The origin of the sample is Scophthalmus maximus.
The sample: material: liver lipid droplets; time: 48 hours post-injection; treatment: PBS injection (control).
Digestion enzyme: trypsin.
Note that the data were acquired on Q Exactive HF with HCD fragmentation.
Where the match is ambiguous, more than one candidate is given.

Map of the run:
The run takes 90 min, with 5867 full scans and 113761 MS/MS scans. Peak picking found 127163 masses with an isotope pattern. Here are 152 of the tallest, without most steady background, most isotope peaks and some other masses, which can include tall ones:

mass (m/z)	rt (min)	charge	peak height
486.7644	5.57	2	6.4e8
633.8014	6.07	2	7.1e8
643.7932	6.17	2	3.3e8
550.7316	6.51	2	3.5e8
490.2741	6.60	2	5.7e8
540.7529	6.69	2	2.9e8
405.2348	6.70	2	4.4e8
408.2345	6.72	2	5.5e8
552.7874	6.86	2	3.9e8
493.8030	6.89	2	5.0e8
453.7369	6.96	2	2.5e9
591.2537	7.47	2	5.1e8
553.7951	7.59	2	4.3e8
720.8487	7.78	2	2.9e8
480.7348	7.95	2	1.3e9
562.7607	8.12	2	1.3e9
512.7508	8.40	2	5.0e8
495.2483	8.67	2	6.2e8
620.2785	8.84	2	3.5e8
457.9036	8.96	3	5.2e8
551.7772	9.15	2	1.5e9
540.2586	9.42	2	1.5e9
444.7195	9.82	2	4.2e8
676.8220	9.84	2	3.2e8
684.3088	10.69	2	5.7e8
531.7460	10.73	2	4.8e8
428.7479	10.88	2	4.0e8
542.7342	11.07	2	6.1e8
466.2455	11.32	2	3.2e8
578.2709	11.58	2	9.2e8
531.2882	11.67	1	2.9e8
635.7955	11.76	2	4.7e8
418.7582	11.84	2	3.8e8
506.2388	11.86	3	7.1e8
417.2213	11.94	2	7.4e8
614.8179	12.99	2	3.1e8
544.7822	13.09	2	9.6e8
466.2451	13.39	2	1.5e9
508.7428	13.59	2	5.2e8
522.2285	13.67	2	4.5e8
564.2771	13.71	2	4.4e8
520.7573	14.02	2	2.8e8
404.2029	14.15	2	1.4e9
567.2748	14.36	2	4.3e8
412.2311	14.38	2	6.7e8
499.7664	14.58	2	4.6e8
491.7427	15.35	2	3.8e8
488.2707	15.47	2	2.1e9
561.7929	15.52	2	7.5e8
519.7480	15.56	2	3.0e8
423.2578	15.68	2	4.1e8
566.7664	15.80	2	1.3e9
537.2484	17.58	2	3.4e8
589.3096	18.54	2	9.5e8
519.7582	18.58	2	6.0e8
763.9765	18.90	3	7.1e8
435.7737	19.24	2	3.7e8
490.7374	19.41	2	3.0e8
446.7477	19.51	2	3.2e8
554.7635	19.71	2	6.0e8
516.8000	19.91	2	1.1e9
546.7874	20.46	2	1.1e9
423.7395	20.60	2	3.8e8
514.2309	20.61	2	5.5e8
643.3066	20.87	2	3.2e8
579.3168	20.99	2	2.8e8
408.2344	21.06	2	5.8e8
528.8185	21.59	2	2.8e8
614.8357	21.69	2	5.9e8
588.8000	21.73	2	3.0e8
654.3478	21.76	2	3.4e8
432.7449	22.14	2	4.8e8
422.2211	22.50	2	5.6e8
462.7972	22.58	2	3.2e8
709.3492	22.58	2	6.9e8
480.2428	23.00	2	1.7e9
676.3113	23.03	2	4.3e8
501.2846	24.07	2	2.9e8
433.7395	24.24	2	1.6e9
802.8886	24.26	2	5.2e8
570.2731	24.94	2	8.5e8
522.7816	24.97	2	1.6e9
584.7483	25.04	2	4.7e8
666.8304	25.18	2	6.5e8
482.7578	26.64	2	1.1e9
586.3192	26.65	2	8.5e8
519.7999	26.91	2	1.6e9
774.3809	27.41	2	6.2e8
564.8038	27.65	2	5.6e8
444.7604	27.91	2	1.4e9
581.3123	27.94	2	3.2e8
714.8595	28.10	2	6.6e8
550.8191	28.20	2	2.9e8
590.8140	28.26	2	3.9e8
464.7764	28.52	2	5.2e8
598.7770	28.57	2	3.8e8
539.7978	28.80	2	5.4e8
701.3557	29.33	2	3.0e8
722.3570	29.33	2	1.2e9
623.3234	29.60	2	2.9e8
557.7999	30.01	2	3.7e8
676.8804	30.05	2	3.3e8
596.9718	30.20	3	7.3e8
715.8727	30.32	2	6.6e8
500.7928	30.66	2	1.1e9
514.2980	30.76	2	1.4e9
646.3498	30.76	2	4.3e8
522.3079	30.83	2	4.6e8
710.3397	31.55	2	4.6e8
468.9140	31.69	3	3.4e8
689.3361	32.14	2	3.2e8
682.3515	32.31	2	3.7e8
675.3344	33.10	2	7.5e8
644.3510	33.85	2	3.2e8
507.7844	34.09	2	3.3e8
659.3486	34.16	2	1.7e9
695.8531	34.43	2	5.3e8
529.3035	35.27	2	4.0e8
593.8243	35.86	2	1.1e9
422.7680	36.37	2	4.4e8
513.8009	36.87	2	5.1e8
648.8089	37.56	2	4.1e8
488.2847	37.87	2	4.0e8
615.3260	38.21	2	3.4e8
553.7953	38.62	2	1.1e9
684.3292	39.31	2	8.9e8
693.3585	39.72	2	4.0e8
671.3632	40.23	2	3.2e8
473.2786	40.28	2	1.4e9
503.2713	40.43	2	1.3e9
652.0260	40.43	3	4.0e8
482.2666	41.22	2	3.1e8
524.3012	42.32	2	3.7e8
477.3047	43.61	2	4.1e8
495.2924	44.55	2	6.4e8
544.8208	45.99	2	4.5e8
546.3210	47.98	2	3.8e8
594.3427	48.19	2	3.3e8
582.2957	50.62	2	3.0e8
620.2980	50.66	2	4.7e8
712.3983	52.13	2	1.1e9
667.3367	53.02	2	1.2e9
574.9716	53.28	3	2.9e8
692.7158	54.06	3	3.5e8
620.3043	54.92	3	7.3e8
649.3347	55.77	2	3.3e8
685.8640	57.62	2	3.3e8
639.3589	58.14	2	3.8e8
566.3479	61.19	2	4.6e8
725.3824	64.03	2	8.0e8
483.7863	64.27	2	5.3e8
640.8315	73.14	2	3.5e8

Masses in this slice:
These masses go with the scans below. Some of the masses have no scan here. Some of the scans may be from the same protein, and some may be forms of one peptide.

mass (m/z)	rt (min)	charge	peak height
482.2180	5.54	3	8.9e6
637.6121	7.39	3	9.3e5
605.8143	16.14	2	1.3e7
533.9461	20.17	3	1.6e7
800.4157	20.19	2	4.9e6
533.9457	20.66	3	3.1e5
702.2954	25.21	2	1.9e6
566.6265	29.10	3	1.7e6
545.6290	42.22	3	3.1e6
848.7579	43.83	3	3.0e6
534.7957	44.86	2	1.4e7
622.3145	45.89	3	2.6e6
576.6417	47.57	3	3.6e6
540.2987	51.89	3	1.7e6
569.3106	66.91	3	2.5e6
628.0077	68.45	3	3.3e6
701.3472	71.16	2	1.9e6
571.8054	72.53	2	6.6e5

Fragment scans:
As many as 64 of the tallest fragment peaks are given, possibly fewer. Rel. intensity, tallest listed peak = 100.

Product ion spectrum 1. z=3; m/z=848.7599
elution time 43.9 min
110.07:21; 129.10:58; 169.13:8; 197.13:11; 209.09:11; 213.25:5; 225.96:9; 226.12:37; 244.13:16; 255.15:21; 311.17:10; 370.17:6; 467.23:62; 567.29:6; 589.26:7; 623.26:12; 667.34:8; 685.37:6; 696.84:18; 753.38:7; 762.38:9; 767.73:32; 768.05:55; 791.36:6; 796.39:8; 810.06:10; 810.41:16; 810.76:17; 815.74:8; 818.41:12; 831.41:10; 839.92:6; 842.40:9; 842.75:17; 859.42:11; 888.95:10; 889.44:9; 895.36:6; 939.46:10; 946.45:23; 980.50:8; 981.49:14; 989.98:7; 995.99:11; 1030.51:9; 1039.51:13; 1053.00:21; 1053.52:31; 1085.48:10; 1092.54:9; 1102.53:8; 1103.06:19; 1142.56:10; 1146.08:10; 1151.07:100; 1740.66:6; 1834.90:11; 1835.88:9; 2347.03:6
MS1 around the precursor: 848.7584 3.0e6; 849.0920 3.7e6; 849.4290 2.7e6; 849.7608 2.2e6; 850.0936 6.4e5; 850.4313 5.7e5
Proposed peptides:
1. DKPVNVDVDREPAEALETVPDHV - confident
From: 6-phosphofructo-2-kinase domain-containing protein (si:dkey-96f10.1, A0A8D3DKH3)
Fragment matches: Imm-H 110.07 | internal PV-28 169.13 | internal PV 197.13 | b2-18 226.12 | b2 244.13 | y2 255.15 | internal PVN 311.17 | y3 370.17 | y4 467.23 | y6 667.34 | y7 796.39 | y22^3 810.41 | b15^2 818.41 | prec-18^3 842.75 | y16^2 888.95 | b17^2 939.46 | y17^2 946.45 | y9 980.50 | b18-17^2 981.49 | b18^2 989.98 | y18^2 995.99 | b19-18^2 1030.51 | b19^2 1039.51 | y19^2 1053.00 | y20^2 1102.53 | y21-17^2 1142.56 | y21^2 1151.07

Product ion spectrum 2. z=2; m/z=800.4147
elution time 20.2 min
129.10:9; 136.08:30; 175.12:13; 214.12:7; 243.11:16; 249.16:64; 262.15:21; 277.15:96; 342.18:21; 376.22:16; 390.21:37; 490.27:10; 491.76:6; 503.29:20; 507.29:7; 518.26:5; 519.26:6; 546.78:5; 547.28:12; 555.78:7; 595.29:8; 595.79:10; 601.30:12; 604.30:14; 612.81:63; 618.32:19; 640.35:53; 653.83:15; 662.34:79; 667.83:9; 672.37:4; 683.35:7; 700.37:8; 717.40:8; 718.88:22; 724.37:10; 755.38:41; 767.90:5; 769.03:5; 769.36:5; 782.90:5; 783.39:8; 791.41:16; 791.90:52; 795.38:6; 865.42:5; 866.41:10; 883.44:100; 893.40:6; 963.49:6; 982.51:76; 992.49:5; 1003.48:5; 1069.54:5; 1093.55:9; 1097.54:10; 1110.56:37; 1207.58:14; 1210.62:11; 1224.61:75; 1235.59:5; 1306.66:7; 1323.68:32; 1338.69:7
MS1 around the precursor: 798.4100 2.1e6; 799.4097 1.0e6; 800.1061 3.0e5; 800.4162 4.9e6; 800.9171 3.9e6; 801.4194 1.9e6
Proposed peptides:
1. YLVNQVQDHIQSR - confident
From: 6-phosphofructo-2-kinase domain-containing protein (si:dkey-96f10.1, A0A8D3DKH3)
Fragment matches: Imm-Y 136.08 | y1 175.12 | internal VN 214.12 | internal NQ 243.11 | a2 249.16 | y2 262.15 | b2 277.15 | internal VNQ 342.18 | b3 376.22 | y3 390.21 | b4 490.27 | y8^2 491.76 | y4 503.29 | y9-18^2 546.78 | y9-17^2 547.28 | y9^2 555.78 | b5-17 601.30 | y10-17^2 604.30 | y10^2 612.81 | b5 618.32 | y5 640.35 | y11-17^2 653.83 | y11^2 662.34 | b6-17 700.37 | b6 717.40 | y12^2 718.88 | y6 755.38 | prec-18^2 791.41 | prec-17^2 791.90 | y7-18 865.42 | y7-17 866.41 | y7 883.44 | y8 982.51 | a9 1069.54 | b9 1097.54 | y9 1110.56 | y10-17 1207.58 | b10 1210.62 | y10 1224.61 | y11-17 1306.66 | y11 1323.68

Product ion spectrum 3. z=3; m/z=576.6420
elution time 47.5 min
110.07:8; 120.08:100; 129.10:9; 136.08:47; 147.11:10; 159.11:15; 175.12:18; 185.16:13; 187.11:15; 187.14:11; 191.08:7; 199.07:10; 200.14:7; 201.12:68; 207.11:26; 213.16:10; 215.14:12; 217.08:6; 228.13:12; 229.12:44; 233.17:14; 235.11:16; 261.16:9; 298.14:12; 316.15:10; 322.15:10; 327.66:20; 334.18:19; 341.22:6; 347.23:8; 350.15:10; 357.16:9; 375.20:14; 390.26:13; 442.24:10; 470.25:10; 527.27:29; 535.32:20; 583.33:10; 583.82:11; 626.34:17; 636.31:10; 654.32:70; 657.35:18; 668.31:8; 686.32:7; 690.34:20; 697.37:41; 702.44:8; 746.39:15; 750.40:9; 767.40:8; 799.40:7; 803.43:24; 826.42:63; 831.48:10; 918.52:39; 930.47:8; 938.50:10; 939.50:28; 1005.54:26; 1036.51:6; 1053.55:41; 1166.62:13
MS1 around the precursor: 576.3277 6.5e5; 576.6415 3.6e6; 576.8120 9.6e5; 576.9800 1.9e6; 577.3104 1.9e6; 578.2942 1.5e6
Proposed peptides:
1. VESVFLNIEAVNTHR - confident
From: 6-phosphofructo-2-kinase domain-containing protein (si:dkey-96f10.1, A0A8D3DKH3)
Fragment matches: Imm-H 110.07 | Imm-F 120.08 | internal SV-28 159.11 | y1 175.12 | internal SV 187.11 | internal ES-18 199.07 | internal LN-28 200.14 | a2 201.12 | y3^2 207.11 | internal ES 217.08 | internal LN 228.13 | b2 229.12 | internal FL-28 233.17 | internal FL 261.16 | b3-18 298.14 | b3 316.15 | internal SVF 334.18 | internal LNI 341.22 | internal FLN 375.20 | y8^2 470.25 | y4 527.27 | y10^2 583.82 | y5 626.34 | y11^2 657.35 | y6 697.37 | y13^2 750.40 | y7 826.42 | y8 939.50 | y9-17 1036.51 | y9 1053.55 | y10 1166.62
Likely co-fragmented peptide: FSSEELLSLK [z=2] - y1 147.11 | b2 235.11 | y3 347.23 | y6 702.44 | y7 831.48 | y8 918.52 | y9 1005.54

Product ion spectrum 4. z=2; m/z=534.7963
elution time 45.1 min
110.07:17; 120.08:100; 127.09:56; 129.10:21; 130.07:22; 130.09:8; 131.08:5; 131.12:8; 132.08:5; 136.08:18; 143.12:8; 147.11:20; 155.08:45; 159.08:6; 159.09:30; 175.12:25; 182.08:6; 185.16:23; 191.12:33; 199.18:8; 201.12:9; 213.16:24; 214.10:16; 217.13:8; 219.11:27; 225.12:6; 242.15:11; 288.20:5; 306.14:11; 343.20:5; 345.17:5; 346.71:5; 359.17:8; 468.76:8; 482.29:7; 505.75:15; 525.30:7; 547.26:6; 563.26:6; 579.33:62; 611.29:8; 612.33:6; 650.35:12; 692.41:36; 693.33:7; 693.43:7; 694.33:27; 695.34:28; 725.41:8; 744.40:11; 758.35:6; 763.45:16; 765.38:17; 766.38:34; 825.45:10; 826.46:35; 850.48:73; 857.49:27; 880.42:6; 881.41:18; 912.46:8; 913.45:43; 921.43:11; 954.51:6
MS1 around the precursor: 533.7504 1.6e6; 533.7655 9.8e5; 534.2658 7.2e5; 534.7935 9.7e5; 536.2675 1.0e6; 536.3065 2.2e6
Proposed peptides:
1. FASALGAYLR - confident
From: 6-phosphofructo-2-kinase domain-containing protein (si:dkey-96f10.1, A0A8D3DKH3)
Fragment matches: Imm-F 120.08 | Imm-Y 136.08 | y1 175.12 | a2 191.12 | b2 219.11 | internal ALG 242.15 | y2 288.20 | b3 306.14 | y6^2 346.71 | b4-18 359.17 | y5 579.33 | y6 692.41 | y7 763.45 | y8 850.48

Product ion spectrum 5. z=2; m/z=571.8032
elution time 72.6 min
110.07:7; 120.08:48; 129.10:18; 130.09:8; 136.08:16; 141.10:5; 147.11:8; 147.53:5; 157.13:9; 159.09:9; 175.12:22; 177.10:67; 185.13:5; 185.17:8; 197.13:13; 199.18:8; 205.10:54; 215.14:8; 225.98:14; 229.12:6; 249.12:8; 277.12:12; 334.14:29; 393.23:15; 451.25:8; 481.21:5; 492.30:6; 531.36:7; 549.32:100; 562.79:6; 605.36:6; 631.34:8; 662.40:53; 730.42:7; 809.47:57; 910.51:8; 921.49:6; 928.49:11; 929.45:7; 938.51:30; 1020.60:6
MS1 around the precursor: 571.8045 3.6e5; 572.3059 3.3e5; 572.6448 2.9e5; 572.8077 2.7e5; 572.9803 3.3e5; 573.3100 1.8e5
Proposed peptides:
1. GFEFLGVAFR - confident
From: F-box/SPRY domain-containing protein 1 (F2P81_019354, A0A6A4S5I0)
Fragment matches: Imm-F 120.08 | y1 175.12 | a2 177.10 | b2 205.10 | internal FE-28 249.12 | internal FE 277.12 | b3 334.14 | y3 393.23 | b4 481.21 | y4 492.30 | y5 549.32 | y6 662.40 | y7 809.47 | y8-17 921.49 | y8 938.51

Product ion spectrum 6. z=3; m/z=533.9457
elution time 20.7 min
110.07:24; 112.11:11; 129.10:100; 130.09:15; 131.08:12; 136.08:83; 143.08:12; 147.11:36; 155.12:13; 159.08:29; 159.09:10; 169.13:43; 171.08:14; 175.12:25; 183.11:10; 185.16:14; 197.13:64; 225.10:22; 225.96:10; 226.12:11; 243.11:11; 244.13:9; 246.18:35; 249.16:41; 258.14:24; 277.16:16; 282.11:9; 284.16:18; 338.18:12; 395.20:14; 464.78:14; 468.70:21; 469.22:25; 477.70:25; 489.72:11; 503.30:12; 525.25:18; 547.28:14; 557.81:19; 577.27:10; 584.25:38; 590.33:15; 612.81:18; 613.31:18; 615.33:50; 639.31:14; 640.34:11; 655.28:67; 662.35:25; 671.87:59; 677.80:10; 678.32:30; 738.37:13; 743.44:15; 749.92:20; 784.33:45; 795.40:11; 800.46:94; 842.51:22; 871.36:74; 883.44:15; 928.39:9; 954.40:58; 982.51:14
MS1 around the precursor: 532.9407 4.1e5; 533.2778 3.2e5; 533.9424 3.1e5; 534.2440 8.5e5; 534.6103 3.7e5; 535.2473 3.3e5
The same neutral mass as scan 2, in a different charge state and at about the same time. Shared peaks include that scan's b2, y1, y4, y5, y7, y8, y10^2 and y11^2.
Proposed peptides:
1. YLVNQVQDHIQSR - confident
From: 6-phosphofructo-2-kinase domain-containing protein (si:dkey-96f10.1, A0A8D3DKH3)
Fragment matches: Imm-H 110.07 | Imm-Y 136.08 | y1 175.12 | a2 249.16 | b2 277.16 | y4 503.30 | y9-17^2 547.28 | y10^2 612.81 | y10^2 iso1 613.31 | y5 640.34 | y11^2 662.35 | y7 883.44 | y8 982.51

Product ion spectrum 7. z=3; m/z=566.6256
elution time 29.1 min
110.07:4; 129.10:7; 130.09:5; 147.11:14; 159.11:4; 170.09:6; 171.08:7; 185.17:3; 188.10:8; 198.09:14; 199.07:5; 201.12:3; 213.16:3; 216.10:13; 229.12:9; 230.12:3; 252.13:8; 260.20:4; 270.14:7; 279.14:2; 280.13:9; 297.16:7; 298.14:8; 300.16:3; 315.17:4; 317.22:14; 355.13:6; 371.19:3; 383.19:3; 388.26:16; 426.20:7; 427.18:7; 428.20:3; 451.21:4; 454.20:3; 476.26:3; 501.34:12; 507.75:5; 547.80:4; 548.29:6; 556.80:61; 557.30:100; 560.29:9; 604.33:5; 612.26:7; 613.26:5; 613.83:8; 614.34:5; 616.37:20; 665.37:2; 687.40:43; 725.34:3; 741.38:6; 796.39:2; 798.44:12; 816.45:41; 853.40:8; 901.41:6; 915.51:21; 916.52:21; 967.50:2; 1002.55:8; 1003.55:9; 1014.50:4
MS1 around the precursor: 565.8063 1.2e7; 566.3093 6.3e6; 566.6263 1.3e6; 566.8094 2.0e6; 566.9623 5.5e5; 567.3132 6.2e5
Proposed peptides:
1. QENVLVIC(cam)HQAVMR via the M+1 peak - fairly confident
From: 6-phosphofructo-2-kinase domain-containing protein (si:dkey-96f10.1, A0A8D3DKH3)
Fragment matches: Imm-H 110.07 | a2 230.12 | b3-17 355.13 | y6^2 371.19 | y7^2 451.21 | b4-17 454.20 | y4 476.26 | y8^2 507.75 | prec-18^3 560.29 | y5 604.33 | y10^2 613.83 | b6-18 665.37 | y6 741.38 | y7 901.41 | y8 1014.50

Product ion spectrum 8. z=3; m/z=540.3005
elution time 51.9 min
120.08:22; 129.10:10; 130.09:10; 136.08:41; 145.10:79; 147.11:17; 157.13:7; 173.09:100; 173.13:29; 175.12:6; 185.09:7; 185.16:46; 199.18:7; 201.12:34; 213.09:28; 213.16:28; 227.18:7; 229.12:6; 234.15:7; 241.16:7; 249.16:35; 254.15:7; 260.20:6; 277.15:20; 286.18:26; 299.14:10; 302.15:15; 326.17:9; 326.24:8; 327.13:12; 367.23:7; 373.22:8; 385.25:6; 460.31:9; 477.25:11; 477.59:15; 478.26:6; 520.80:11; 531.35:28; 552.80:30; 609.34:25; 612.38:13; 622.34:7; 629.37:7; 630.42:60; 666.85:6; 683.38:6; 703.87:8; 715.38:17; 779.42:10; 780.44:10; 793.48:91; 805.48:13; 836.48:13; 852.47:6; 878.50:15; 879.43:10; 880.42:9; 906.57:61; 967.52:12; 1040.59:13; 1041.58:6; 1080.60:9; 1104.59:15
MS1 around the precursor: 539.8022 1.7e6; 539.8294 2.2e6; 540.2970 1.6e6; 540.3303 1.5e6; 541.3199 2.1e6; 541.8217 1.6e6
Proposed peptides:
1. IVYYLMNIHVTPR - fairly confident
From: 6-phosphofructo-2-kinase domain-containing protein (si:dkey-96f10.1, A0A8D3DKH3)
Fragment matches: Imm-Y 136.08 | y1 175.12 | a2 185.16 | b2 213.16 | y3 373.22 | y5 609.34 | y10^2 622.34 | y11^2 703.87 | y7 836.48 | b7-18 879.43 | b7-17 880.42 | y8 967.52 | y9 1080.60

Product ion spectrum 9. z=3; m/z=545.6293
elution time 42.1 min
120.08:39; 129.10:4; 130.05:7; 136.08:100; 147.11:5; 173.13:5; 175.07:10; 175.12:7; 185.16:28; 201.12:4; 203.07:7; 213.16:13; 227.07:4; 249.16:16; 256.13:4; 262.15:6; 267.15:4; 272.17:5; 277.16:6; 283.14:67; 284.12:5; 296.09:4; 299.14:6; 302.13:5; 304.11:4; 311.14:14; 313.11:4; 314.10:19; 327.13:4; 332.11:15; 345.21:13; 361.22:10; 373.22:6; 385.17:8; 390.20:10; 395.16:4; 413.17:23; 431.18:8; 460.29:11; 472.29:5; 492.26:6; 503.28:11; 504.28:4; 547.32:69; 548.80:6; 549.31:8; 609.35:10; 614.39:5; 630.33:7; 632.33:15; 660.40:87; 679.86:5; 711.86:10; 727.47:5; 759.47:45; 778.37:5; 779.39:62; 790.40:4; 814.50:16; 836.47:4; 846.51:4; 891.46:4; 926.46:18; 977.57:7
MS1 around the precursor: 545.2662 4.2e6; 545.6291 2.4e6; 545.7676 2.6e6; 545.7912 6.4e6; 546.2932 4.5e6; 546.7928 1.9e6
Against scan 8, this peptide measures about 15.99 Da heavier. The peaks in common include scan 8's b2, y1, y3, y5 and y7. Shifted by that mass, divided by the ion's charge: that scan's y10^2 to 630.33, y11^2 to 711.86.
Proposed peptides:
1. IVYYLM(ox)NIHVTPR - confident
From: 6-phosphofructo-2-kinase domain-containing protein (si:dkey-96f10.1, A0A8D3DKH3)
Fragment matches: Imm-Y 136.08 | y1 175.12 | a2 185.16 | b2 213.16 | y2 272.17 | y3 373.22 | y4 472.29 | y8^2 492.26 | y9^2 548.80 | y5 609.35 | y10^2 630.33 | y11-64^2 679.86 | y11^2 711.86 | y7 836.47
Likely co-fragmented peptide: YFFELNEK [z=2] - y1 147.11 | b2 311.14 | y3 390.20 | y4 503.28 | y5 632.33 | y6 779.39 | y7 926.46

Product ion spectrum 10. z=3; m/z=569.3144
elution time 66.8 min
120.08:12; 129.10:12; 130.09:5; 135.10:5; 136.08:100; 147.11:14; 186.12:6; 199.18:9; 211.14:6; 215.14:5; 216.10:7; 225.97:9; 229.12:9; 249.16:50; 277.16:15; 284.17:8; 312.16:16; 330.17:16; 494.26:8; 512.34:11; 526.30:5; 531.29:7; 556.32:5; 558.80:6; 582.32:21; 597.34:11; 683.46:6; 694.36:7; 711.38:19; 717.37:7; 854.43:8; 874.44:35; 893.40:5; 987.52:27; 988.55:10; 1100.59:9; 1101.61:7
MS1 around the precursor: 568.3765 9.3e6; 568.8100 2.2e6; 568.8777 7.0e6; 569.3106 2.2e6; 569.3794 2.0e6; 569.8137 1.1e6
Proposed peptides:
1. YLLDTLLYNAELHK - fairly confident
From: thiopurine S-methyltransferase (SMAX5B_015535, A0A2U9CZD9)
Fragment matches: y1-18 129.10 | y1-17 130.09 | Imm-Y 136.08 | y1 147.11 | internal TL 215.14 | internal LD 229.12 | a2 249.16 | b2 277.16 | y2 284.17 | internal LDT-18 312.16 | internal LDT 330.17 | y8^2 494.26 | y4 526.30 | y5 597.34 | y6-17 694.36 | y6 711.38 | y7 874.44 | y8 987.52 | y9 1100.59

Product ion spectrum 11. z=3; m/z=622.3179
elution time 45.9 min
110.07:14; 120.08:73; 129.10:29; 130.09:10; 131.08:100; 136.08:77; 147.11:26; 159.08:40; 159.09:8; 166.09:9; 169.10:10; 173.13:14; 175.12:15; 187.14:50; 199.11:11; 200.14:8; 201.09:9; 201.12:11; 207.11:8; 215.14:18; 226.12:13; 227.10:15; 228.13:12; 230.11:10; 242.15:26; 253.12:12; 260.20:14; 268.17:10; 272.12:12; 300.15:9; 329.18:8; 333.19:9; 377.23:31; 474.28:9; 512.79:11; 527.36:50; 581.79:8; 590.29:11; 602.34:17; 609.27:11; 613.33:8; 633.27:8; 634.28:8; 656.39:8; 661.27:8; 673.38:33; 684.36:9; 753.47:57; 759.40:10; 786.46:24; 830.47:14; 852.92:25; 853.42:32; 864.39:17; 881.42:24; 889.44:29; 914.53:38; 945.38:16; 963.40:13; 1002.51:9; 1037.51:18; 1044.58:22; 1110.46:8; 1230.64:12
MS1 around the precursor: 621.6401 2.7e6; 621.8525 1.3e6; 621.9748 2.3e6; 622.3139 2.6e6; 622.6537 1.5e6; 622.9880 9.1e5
Proposed peptides:
1. TIQTAEALGVQYEQWK - fairly confident
From: 6-phosphofructo-2-kinase domain-containing protein (si:dkey-96f10.1, A0A8D3DKH3)
Fragment matches: y1-18 129.10 | y1-17 130.09 | Imm-Y 136.08 | y1 147.11 | Imm-W 159.09 | a2 187.14 | b2 215.14 | internal ALG 242.15 | internal AEA 272.12 | y2 333.19 | y4 590.29 | y6-17 864.39 | y6 881.42 | y8 1037.51

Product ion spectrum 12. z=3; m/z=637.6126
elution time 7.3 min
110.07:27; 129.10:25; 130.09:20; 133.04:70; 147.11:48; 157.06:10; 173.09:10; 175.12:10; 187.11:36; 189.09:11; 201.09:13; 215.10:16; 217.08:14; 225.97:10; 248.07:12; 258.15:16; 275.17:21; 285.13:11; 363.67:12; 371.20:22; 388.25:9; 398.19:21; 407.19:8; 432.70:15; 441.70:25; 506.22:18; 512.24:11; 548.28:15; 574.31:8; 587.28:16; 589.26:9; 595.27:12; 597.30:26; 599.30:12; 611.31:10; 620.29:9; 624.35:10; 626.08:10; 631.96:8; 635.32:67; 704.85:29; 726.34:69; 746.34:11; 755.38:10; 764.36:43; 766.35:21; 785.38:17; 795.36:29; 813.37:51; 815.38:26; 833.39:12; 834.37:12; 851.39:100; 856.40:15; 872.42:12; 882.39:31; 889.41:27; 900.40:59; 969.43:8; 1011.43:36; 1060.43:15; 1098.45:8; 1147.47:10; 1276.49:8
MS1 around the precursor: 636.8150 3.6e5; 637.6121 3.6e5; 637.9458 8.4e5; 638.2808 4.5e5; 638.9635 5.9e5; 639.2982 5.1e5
Proposed peptides:
1. DVRPEESSC(cam)SESC(cam)LQK - confident
From: Mitochondrial import inner membrane translocase subunit (TIMM9, A0A2U9CM89)
Fragment matches: y1-18 129.10 | y1-17 130.09 | Imm-C(cam) 133.04 | y1 147.11 | a2 187.11 | internal ES-28 189.09 | b2 215.10 | internal ES 217.08 | internal SC(cam) 248.07 | y2-17 258.15 | y2 275.17 | b6^2 363.67 | b3 371.20 | y3 388.25 | b7-18^2 398.19 | b7^2 407.19 | b8-18^2 441.70 | y8^2 506.22 | y4 548.28 | b5 597.30 | y5 635.32 | b6 726.34 | y6-18 746.34 | y6 764.36 | a7 785.38 | b7-18 795.36 | b7 813.37 | y7-18 833.39 | y7 851.39 | a8 872.42 | b8-18 882.39 | b8 900.40 | y8 1011.43 | b9 1060.43 | y9 1098.45 | b10 1147.47

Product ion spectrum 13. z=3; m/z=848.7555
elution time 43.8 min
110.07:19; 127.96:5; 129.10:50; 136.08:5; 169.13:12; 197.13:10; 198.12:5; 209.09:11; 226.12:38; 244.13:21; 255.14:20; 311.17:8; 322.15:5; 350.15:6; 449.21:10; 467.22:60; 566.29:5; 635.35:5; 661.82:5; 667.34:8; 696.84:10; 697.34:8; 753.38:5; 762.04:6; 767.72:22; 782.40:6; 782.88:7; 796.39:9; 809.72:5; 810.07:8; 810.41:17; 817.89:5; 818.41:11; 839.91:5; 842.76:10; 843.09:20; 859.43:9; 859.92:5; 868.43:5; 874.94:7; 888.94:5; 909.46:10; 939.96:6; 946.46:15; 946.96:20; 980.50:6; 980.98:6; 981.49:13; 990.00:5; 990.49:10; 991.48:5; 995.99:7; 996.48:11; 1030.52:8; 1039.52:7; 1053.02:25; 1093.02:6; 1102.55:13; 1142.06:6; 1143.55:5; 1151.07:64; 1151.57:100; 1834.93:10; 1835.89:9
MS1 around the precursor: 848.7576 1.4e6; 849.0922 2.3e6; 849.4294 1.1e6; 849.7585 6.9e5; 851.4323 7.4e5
Same precursor as scan 1 and at about the same time. Shared peaks include scan 1's y9, y16^2, y17^2, y18^2, y19^2, y20^2, y21^2 and y22^3.
Proposed peptides:
1. DKPVNVDVDREPAEALETVPDHV - confident
From: 6-phosphofructo-2-kinase domain-containing protein (si:dkey-96f10.1, A0A8D3DKH3)
Fragment matches: Imm-H 110.07 | internal PV-28 169.13 | internal PV 197.13 | b2-18 226.12 | b2 244.13 | y2 255.14 | internal PVN 311.17 | internal PDH 350.15 | y4-18 449.21 | y4 467.22 | y5 566.29 | b6-18 635.35 | y6 667.34 | y21^3 767.72 | b14^2 782.88 | y7 796.39 | y22^3 810.41 | b15^2 818.41 | prec-18^3 842.76 | prec-17^3 843.09 | b16^2 874.94 | y16^2 888.94 | y8 909.46 | y17^2 946.46 | y17^2 iso1 946.96 | y9 980.50 | b18-18^2 980.98 | b18-17^2 981.49 | b18^2 990.00 | b18^2 iso1 990.49 | y18^2 995.99 | b19-18^2 1030.52 | b19^2 1039.52 | y19^2 1053.02 | y20^2 1102.55 | y21-18^2 1142.06 | y21^2 1151.07 | y21^2 iso1 1151.57

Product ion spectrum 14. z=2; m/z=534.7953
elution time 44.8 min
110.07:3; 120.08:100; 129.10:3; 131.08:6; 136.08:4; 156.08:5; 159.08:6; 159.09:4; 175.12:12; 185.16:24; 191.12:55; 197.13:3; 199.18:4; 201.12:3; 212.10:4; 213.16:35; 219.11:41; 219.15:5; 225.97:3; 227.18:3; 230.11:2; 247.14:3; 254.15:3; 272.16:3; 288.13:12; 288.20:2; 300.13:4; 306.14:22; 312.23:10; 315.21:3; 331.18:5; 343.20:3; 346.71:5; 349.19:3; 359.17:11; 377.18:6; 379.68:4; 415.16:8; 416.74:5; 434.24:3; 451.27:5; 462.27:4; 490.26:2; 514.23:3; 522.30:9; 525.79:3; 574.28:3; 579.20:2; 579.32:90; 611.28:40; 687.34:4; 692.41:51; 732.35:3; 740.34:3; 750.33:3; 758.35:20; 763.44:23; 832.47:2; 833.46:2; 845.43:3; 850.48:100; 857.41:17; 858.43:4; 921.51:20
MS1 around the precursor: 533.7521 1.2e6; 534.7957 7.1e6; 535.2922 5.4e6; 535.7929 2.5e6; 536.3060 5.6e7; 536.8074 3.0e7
The same precursor as scan 4 and at about the same time. The peaks in common include that scan's b3, y1, y2, y5, y6, y6^2, y7 and y8.
Proposed peptides:
1. FASALGAYLR - confident
From: 6-phosphofructo-2-kinase domain-containing protein (si:dkey-96f10.1, A0A8D3DKH3)
Fragment matches: Imm-F 120.08 | internal AS-28 131.08 | Imm-Y 136.08 | internal AS 159.08 | y1 175.12 | a2 191.12 | internal ASA-18 212.10 | b2 219.11 | internal ASA 230.11 | internal SAL-18 254.15 | internal SAL 272.16 | b3-18 288.13 | y2 288.20 | b3 306.14 | internal ASAL 343.20 | y6^2 346.71 | b4-18 359.17 | b4 377.18 | y8-18^2 416.74 | y3-17 434.24 | y3 451.27 | a5 462.27 | b5 490.26 | y4 522.30 | prec-18^2 525.79 | y5 579.32 | y6 692.41 | y7 763.44 | y8-18 832.47 | y8-17 833.46 | y8 850.48 | y9 921.51

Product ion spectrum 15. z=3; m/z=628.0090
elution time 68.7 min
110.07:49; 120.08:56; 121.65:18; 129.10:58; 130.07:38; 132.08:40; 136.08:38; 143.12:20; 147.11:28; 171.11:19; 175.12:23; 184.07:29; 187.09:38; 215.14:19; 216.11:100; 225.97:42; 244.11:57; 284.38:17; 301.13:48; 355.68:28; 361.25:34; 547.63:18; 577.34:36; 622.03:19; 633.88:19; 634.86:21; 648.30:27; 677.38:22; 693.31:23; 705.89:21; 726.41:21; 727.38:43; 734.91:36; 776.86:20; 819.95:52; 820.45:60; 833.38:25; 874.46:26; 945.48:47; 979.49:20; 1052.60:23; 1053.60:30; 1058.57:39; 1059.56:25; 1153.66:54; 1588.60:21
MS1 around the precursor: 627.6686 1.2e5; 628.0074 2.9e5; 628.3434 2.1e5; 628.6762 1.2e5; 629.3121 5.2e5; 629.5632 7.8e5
Proposed peptides:
1. GWGLDSLTENVHLVTLK - confident
From: thiopurine S-methyltransferase (SMAX5B_015535, A0A2U9CZD9)
Fragment matches: Imm-H 110.07 | y1-18 129.10 | y1 147.11 | a2 216.11 | b2 244.11 | b3 301.13 | y3 361.25 | y10^2 577.34 | y11^2 633.88 | y12^2 677.38 | y13^2 734.91 | y15^2 819.95 | y15^2 iso1 820.45 | y9 1052.60 | y10 1153.66

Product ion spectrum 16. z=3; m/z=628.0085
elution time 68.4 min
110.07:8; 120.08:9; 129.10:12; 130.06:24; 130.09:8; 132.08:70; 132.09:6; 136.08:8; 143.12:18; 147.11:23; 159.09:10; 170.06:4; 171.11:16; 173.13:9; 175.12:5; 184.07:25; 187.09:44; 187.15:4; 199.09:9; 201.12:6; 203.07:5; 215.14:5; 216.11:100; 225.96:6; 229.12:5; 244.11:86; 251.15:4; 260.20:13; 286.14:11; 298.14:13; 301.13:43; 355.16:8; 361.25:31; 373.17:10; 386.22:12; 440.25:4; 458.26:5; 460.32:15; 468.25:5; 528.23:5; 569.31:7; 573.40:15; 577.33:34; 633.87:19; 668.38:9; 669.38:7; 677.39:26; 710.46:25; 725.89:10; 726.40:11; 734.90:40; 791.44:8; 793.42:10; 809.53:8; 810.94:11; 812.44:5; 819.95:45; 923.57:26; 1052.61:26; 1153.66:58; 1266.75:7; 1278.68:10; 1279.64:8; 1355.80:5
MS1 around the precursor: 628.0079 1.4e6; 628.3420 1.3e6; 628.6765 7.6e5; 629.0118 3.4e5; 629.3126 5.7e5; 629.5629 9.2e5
The same precursor as scan 15 and at about the same time. The peaks in common include scan 15's y3, y9, y10, y10^2, y11^2, y12^2, y13^2 and y15^2.
Proposed peptides:
1. GWGLDSLTENVHLVTLK - confident
From: thiopurine S-methyltransferase (SMAX5B_015535, A0A2U9CZD9)
Fragment matches: Imm-H 110.07 | y1-18 129.10 | y1-17 130.09 | internal GL-28 143.12 | y1 147.11 | Imm-W 159.09 | internal GL 171.11 | internal SL-28 173.13 | internal LT-28 187.15 | internal SL 201.12 | internal DS 203.07 | internal LT 215.14 | a2 216.11 | internal LD 229.12 | b2 244.11 | internal HL 251.15 | y2 260.20 | internal GLD 286.14 | b3 301.13 | y3 361.25 | internal GLDS 373.17 | y4 460.32 | y5 573.40 | y10^2 577.33 | y11^2 633.87 | y12-18^2 668.38 | y12^2 677.39 | y6 710.46 | y13-18^2 725.89 | y13-18^2 iso1 726.40 | y13^2 734.90 | y14^2 791.44 | y7 809.53 | y15-18^2 810.94 | y15^2 819.95 | y8 923.57 | y9 1052.61 | y10 1153.66 | y11 1266.75

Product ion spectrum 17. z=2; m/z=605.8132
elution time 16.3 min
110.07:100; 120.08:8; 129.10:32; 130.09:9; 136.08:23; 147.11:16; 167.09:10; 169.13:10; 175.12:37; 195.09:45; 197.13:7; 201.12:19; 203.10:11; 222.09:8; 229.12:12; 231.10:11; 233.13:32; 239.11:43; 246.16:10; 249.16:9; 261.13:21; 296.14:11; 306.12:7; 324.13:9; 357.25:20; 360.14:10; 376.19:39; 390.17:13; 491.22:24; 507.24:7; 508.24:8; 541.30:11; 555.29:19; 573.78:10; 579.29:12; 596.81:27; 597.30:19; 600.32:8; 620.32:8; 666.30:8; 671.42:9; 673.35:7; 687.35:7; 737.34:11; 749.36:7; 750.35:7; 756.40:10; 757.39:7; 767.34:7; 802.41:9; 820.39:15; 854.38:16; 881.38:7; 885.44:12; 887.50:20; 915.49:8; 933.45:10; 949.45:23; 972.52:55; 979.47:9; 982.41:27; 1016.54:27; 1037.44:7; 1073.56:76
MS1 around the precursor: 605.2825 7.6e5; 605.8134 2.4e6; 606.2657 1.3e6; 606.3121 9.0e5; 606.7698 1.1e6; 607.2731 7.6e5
Proposed peptides:
1. HGESELNLVGR - confident
From: 6-phosphofructo-2-kinase domain-containing protein (si:dkey-96f10.1, A0A8D3DKH3)
Fragment matches: Imm-H 110.07 | a2 167.09 | y1 175.12 | b2 195.09 | a3 296.14 | b3-18 306.12 | b3 324.13 | prec-18^2 596.81 | prec-17^2 597.30 | y6 671.42 | b7 767.34 | y8 887.50 | y9 1016.54 | y10 1073.56
Likely co-fragmented peptide: THGIC(cam)VGEPLK [z=2] - y1 147.11 | b2 239.11 | y3 357.25 | y7 802.41 | b8 854.38 | y8 915.49 | y9 972.52

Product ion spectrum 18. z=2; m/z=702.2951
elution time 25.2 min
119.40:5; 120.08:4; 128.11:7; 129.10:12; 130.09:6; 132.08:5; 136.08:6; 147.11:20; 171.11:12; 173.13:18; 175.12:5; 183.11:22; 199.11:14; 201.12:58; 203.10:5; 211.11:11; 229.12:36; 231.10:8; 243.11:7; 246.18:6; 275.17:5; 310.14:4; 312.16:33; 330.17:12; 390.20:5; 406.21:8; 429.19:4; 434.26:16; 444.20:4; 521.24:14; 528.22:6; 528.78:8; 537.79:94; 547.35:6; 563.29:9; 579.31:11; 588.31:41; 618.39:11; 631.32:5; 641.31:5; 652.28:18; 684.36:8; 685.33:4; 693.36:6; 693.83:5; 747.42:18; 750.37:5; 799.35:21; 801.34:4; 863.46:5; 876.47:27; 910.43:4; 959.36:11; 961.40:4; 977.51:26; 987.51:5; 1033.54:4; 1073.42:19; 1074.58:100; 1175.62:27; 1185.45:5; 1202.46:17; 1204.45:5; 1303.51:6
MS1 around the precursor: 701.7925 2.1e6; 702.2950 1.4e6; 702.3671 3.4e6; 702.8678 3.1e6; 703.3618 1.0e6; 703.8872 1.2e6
Proposed peptides:
1. VTENC(cam)FMDC(cam)VK via the M+1 peak - confident
From: Mitochondrial import inner membrane translocase subunit (TIMM9, A0A2U9CM89)
Fragment matches: Imm-F 120.08 | y1-18 129.10 | y1-17 130.09 | y1 147.11 | a2 173.13 | b2-18 183.11 | b2 201.12 | y2 246.18 | b3-18 312.16 | b3 330.17 | y3 406.21 | b4 444.20 | y4 521.24 | y5 652.28 | y6 799.35 | y8 1073.42 | y9-17 1185.45 | y9 1202.46 | y10 1303.51

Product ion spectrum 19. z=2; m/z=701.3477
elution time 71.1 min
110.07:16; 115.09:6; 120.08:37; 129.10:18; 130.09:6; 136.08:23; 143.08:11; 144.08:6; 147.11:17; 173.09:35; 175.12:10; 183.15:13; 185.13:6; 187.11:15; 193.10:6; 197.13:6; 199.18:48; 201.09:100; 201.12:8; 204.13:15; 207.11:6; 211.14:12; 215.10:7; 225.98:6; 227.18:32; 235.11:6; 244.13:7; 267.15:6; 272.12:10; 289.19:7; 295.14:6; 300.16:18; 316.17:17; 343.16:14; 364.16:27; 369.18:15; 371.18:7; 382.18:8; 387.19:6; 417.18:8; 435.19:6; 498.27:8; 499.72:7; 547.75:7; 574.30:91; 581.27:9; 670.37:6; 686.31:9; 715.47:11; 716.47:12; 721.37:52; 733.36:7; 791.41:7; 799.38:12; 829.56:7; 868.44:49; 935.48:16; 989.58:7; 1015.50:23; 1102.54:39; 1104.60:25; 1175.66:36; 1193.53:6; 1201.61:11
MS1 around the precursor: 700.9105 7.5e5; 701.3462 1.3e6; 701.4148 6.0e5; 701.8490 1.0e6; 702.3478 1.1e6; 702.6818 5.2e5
Proposed peptides:
1. AEVSFFFPLC(cam)GK - confident
From: thiopurine S-methyltransferase (SMAX5B_015535, A0A2U9CZD9)
Fragment matches: Imm-F 120.08 | y1-18 129.10 | y1-17 130.09 | y1 147.11 | a2 173.09 | internal PL-28 183.15 | y2-17 187.11 | b2 201.09 | y2 204.13 | internal SF-28 207.11 | internal PL 211.14 | internal SF 235.11 | internal FF-28 267.15 | internal FF 295.14 | b3 300.16 | y3 364.16 | b4-18 369.18 | internal PLC(cam) 371.18 | internal SFF 382.18 | b4 387.19 | y5 574.30 | y6 721.37 | y7 868.44 | y8 1015.50 | y9 1102.54 | y10 1201.61

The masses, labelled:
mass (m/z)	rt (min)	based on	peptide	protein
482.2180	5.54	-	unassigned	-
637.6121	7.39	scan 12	DVRPEESSC(cam)SESC(cam)LQK	TIMM9
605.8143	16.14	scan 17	HGESELNLVGR	si:dkey-96f10.1
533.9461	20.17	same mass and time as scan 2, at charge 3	YLVNQVQDHIQSR	si:dkey-96f10.1
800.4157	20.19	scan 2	YLVNQVQDHIQSR	si:dkey-96f10.1
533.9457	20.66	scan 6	YLVNQVQDHIQSR	si:dkey-96f10.1
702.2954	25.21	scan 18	VTENC(cam)FMDC(cam)VK via the M+1 peak	TIMM9
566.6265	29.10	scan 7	QENVLVIC(cam)HQAVMR via the M+1 peak	si:dkey-96f10.1
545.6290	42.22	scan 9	IVYYLM(ox)NIHVTPR	si:dkey-96f10.1
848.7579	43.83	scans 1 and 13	DKPVNVDVDREPAEALETVPDHV	si:dkey-96f10.1
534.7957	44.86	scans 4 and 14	FASALGAYLR	si:dkey-96f10.1
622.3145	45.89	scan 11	TIQTAEALGVQYEQWK	si:dkey-96f10.1
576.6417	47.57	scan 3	VESVFLNIEAVNTHR	si:dkey-96f10.1
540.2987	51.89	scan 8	IVYYLMNIHVTPR	si:dkey-96f10.1
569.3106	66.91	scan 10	YLLDTLLYNAELHK	thiopurine S-methyltransferase (A0A2U9CZD9)
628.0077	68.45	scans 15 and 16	GWGLDSLTENVHLVTLK	thiopurine S-methyltransferase (A0A2U9CZD9)
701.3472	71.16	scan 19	AEVSFFFPLC(cam)GK	thiopurine S-methyltransferase (A0A2U9CZD9)
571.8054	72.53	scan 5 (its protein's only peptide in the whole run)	GFEFLGVAFR	F-box/SPRY domain-containing protein 1 (A0A6A4S5I0) (rests on one peptide)

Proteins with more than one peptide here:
- Scans 1, 2, 3, 4, 6, 7, 8, 9, 11, 13, 14 and 17: 8 peptides of 6-phosphofructo-2-kinase domain-containing protein (si:dkey-96f10.1, A0A8D3DKH3). These scans cover residues 212-237, 244-254, 268-277, 294-309, 370-383 and 419-456 of its 456 residues.
- Scans 10, 15, 16 and 19: 3 peptides of thiopurine S-methyltransferase (SMAX5B_015535, A0A2U9CZD9). These scans cover residues 75-86, 194-207 and 243-259 of its 260 residues.
- Scans 12 and 18: 2 peptides of Mitochondrial import inner membrane translocase subunit (TIMM9, A0A2U9CM89). These scans cover residues 24-34 and 40-55 of its 88 residues.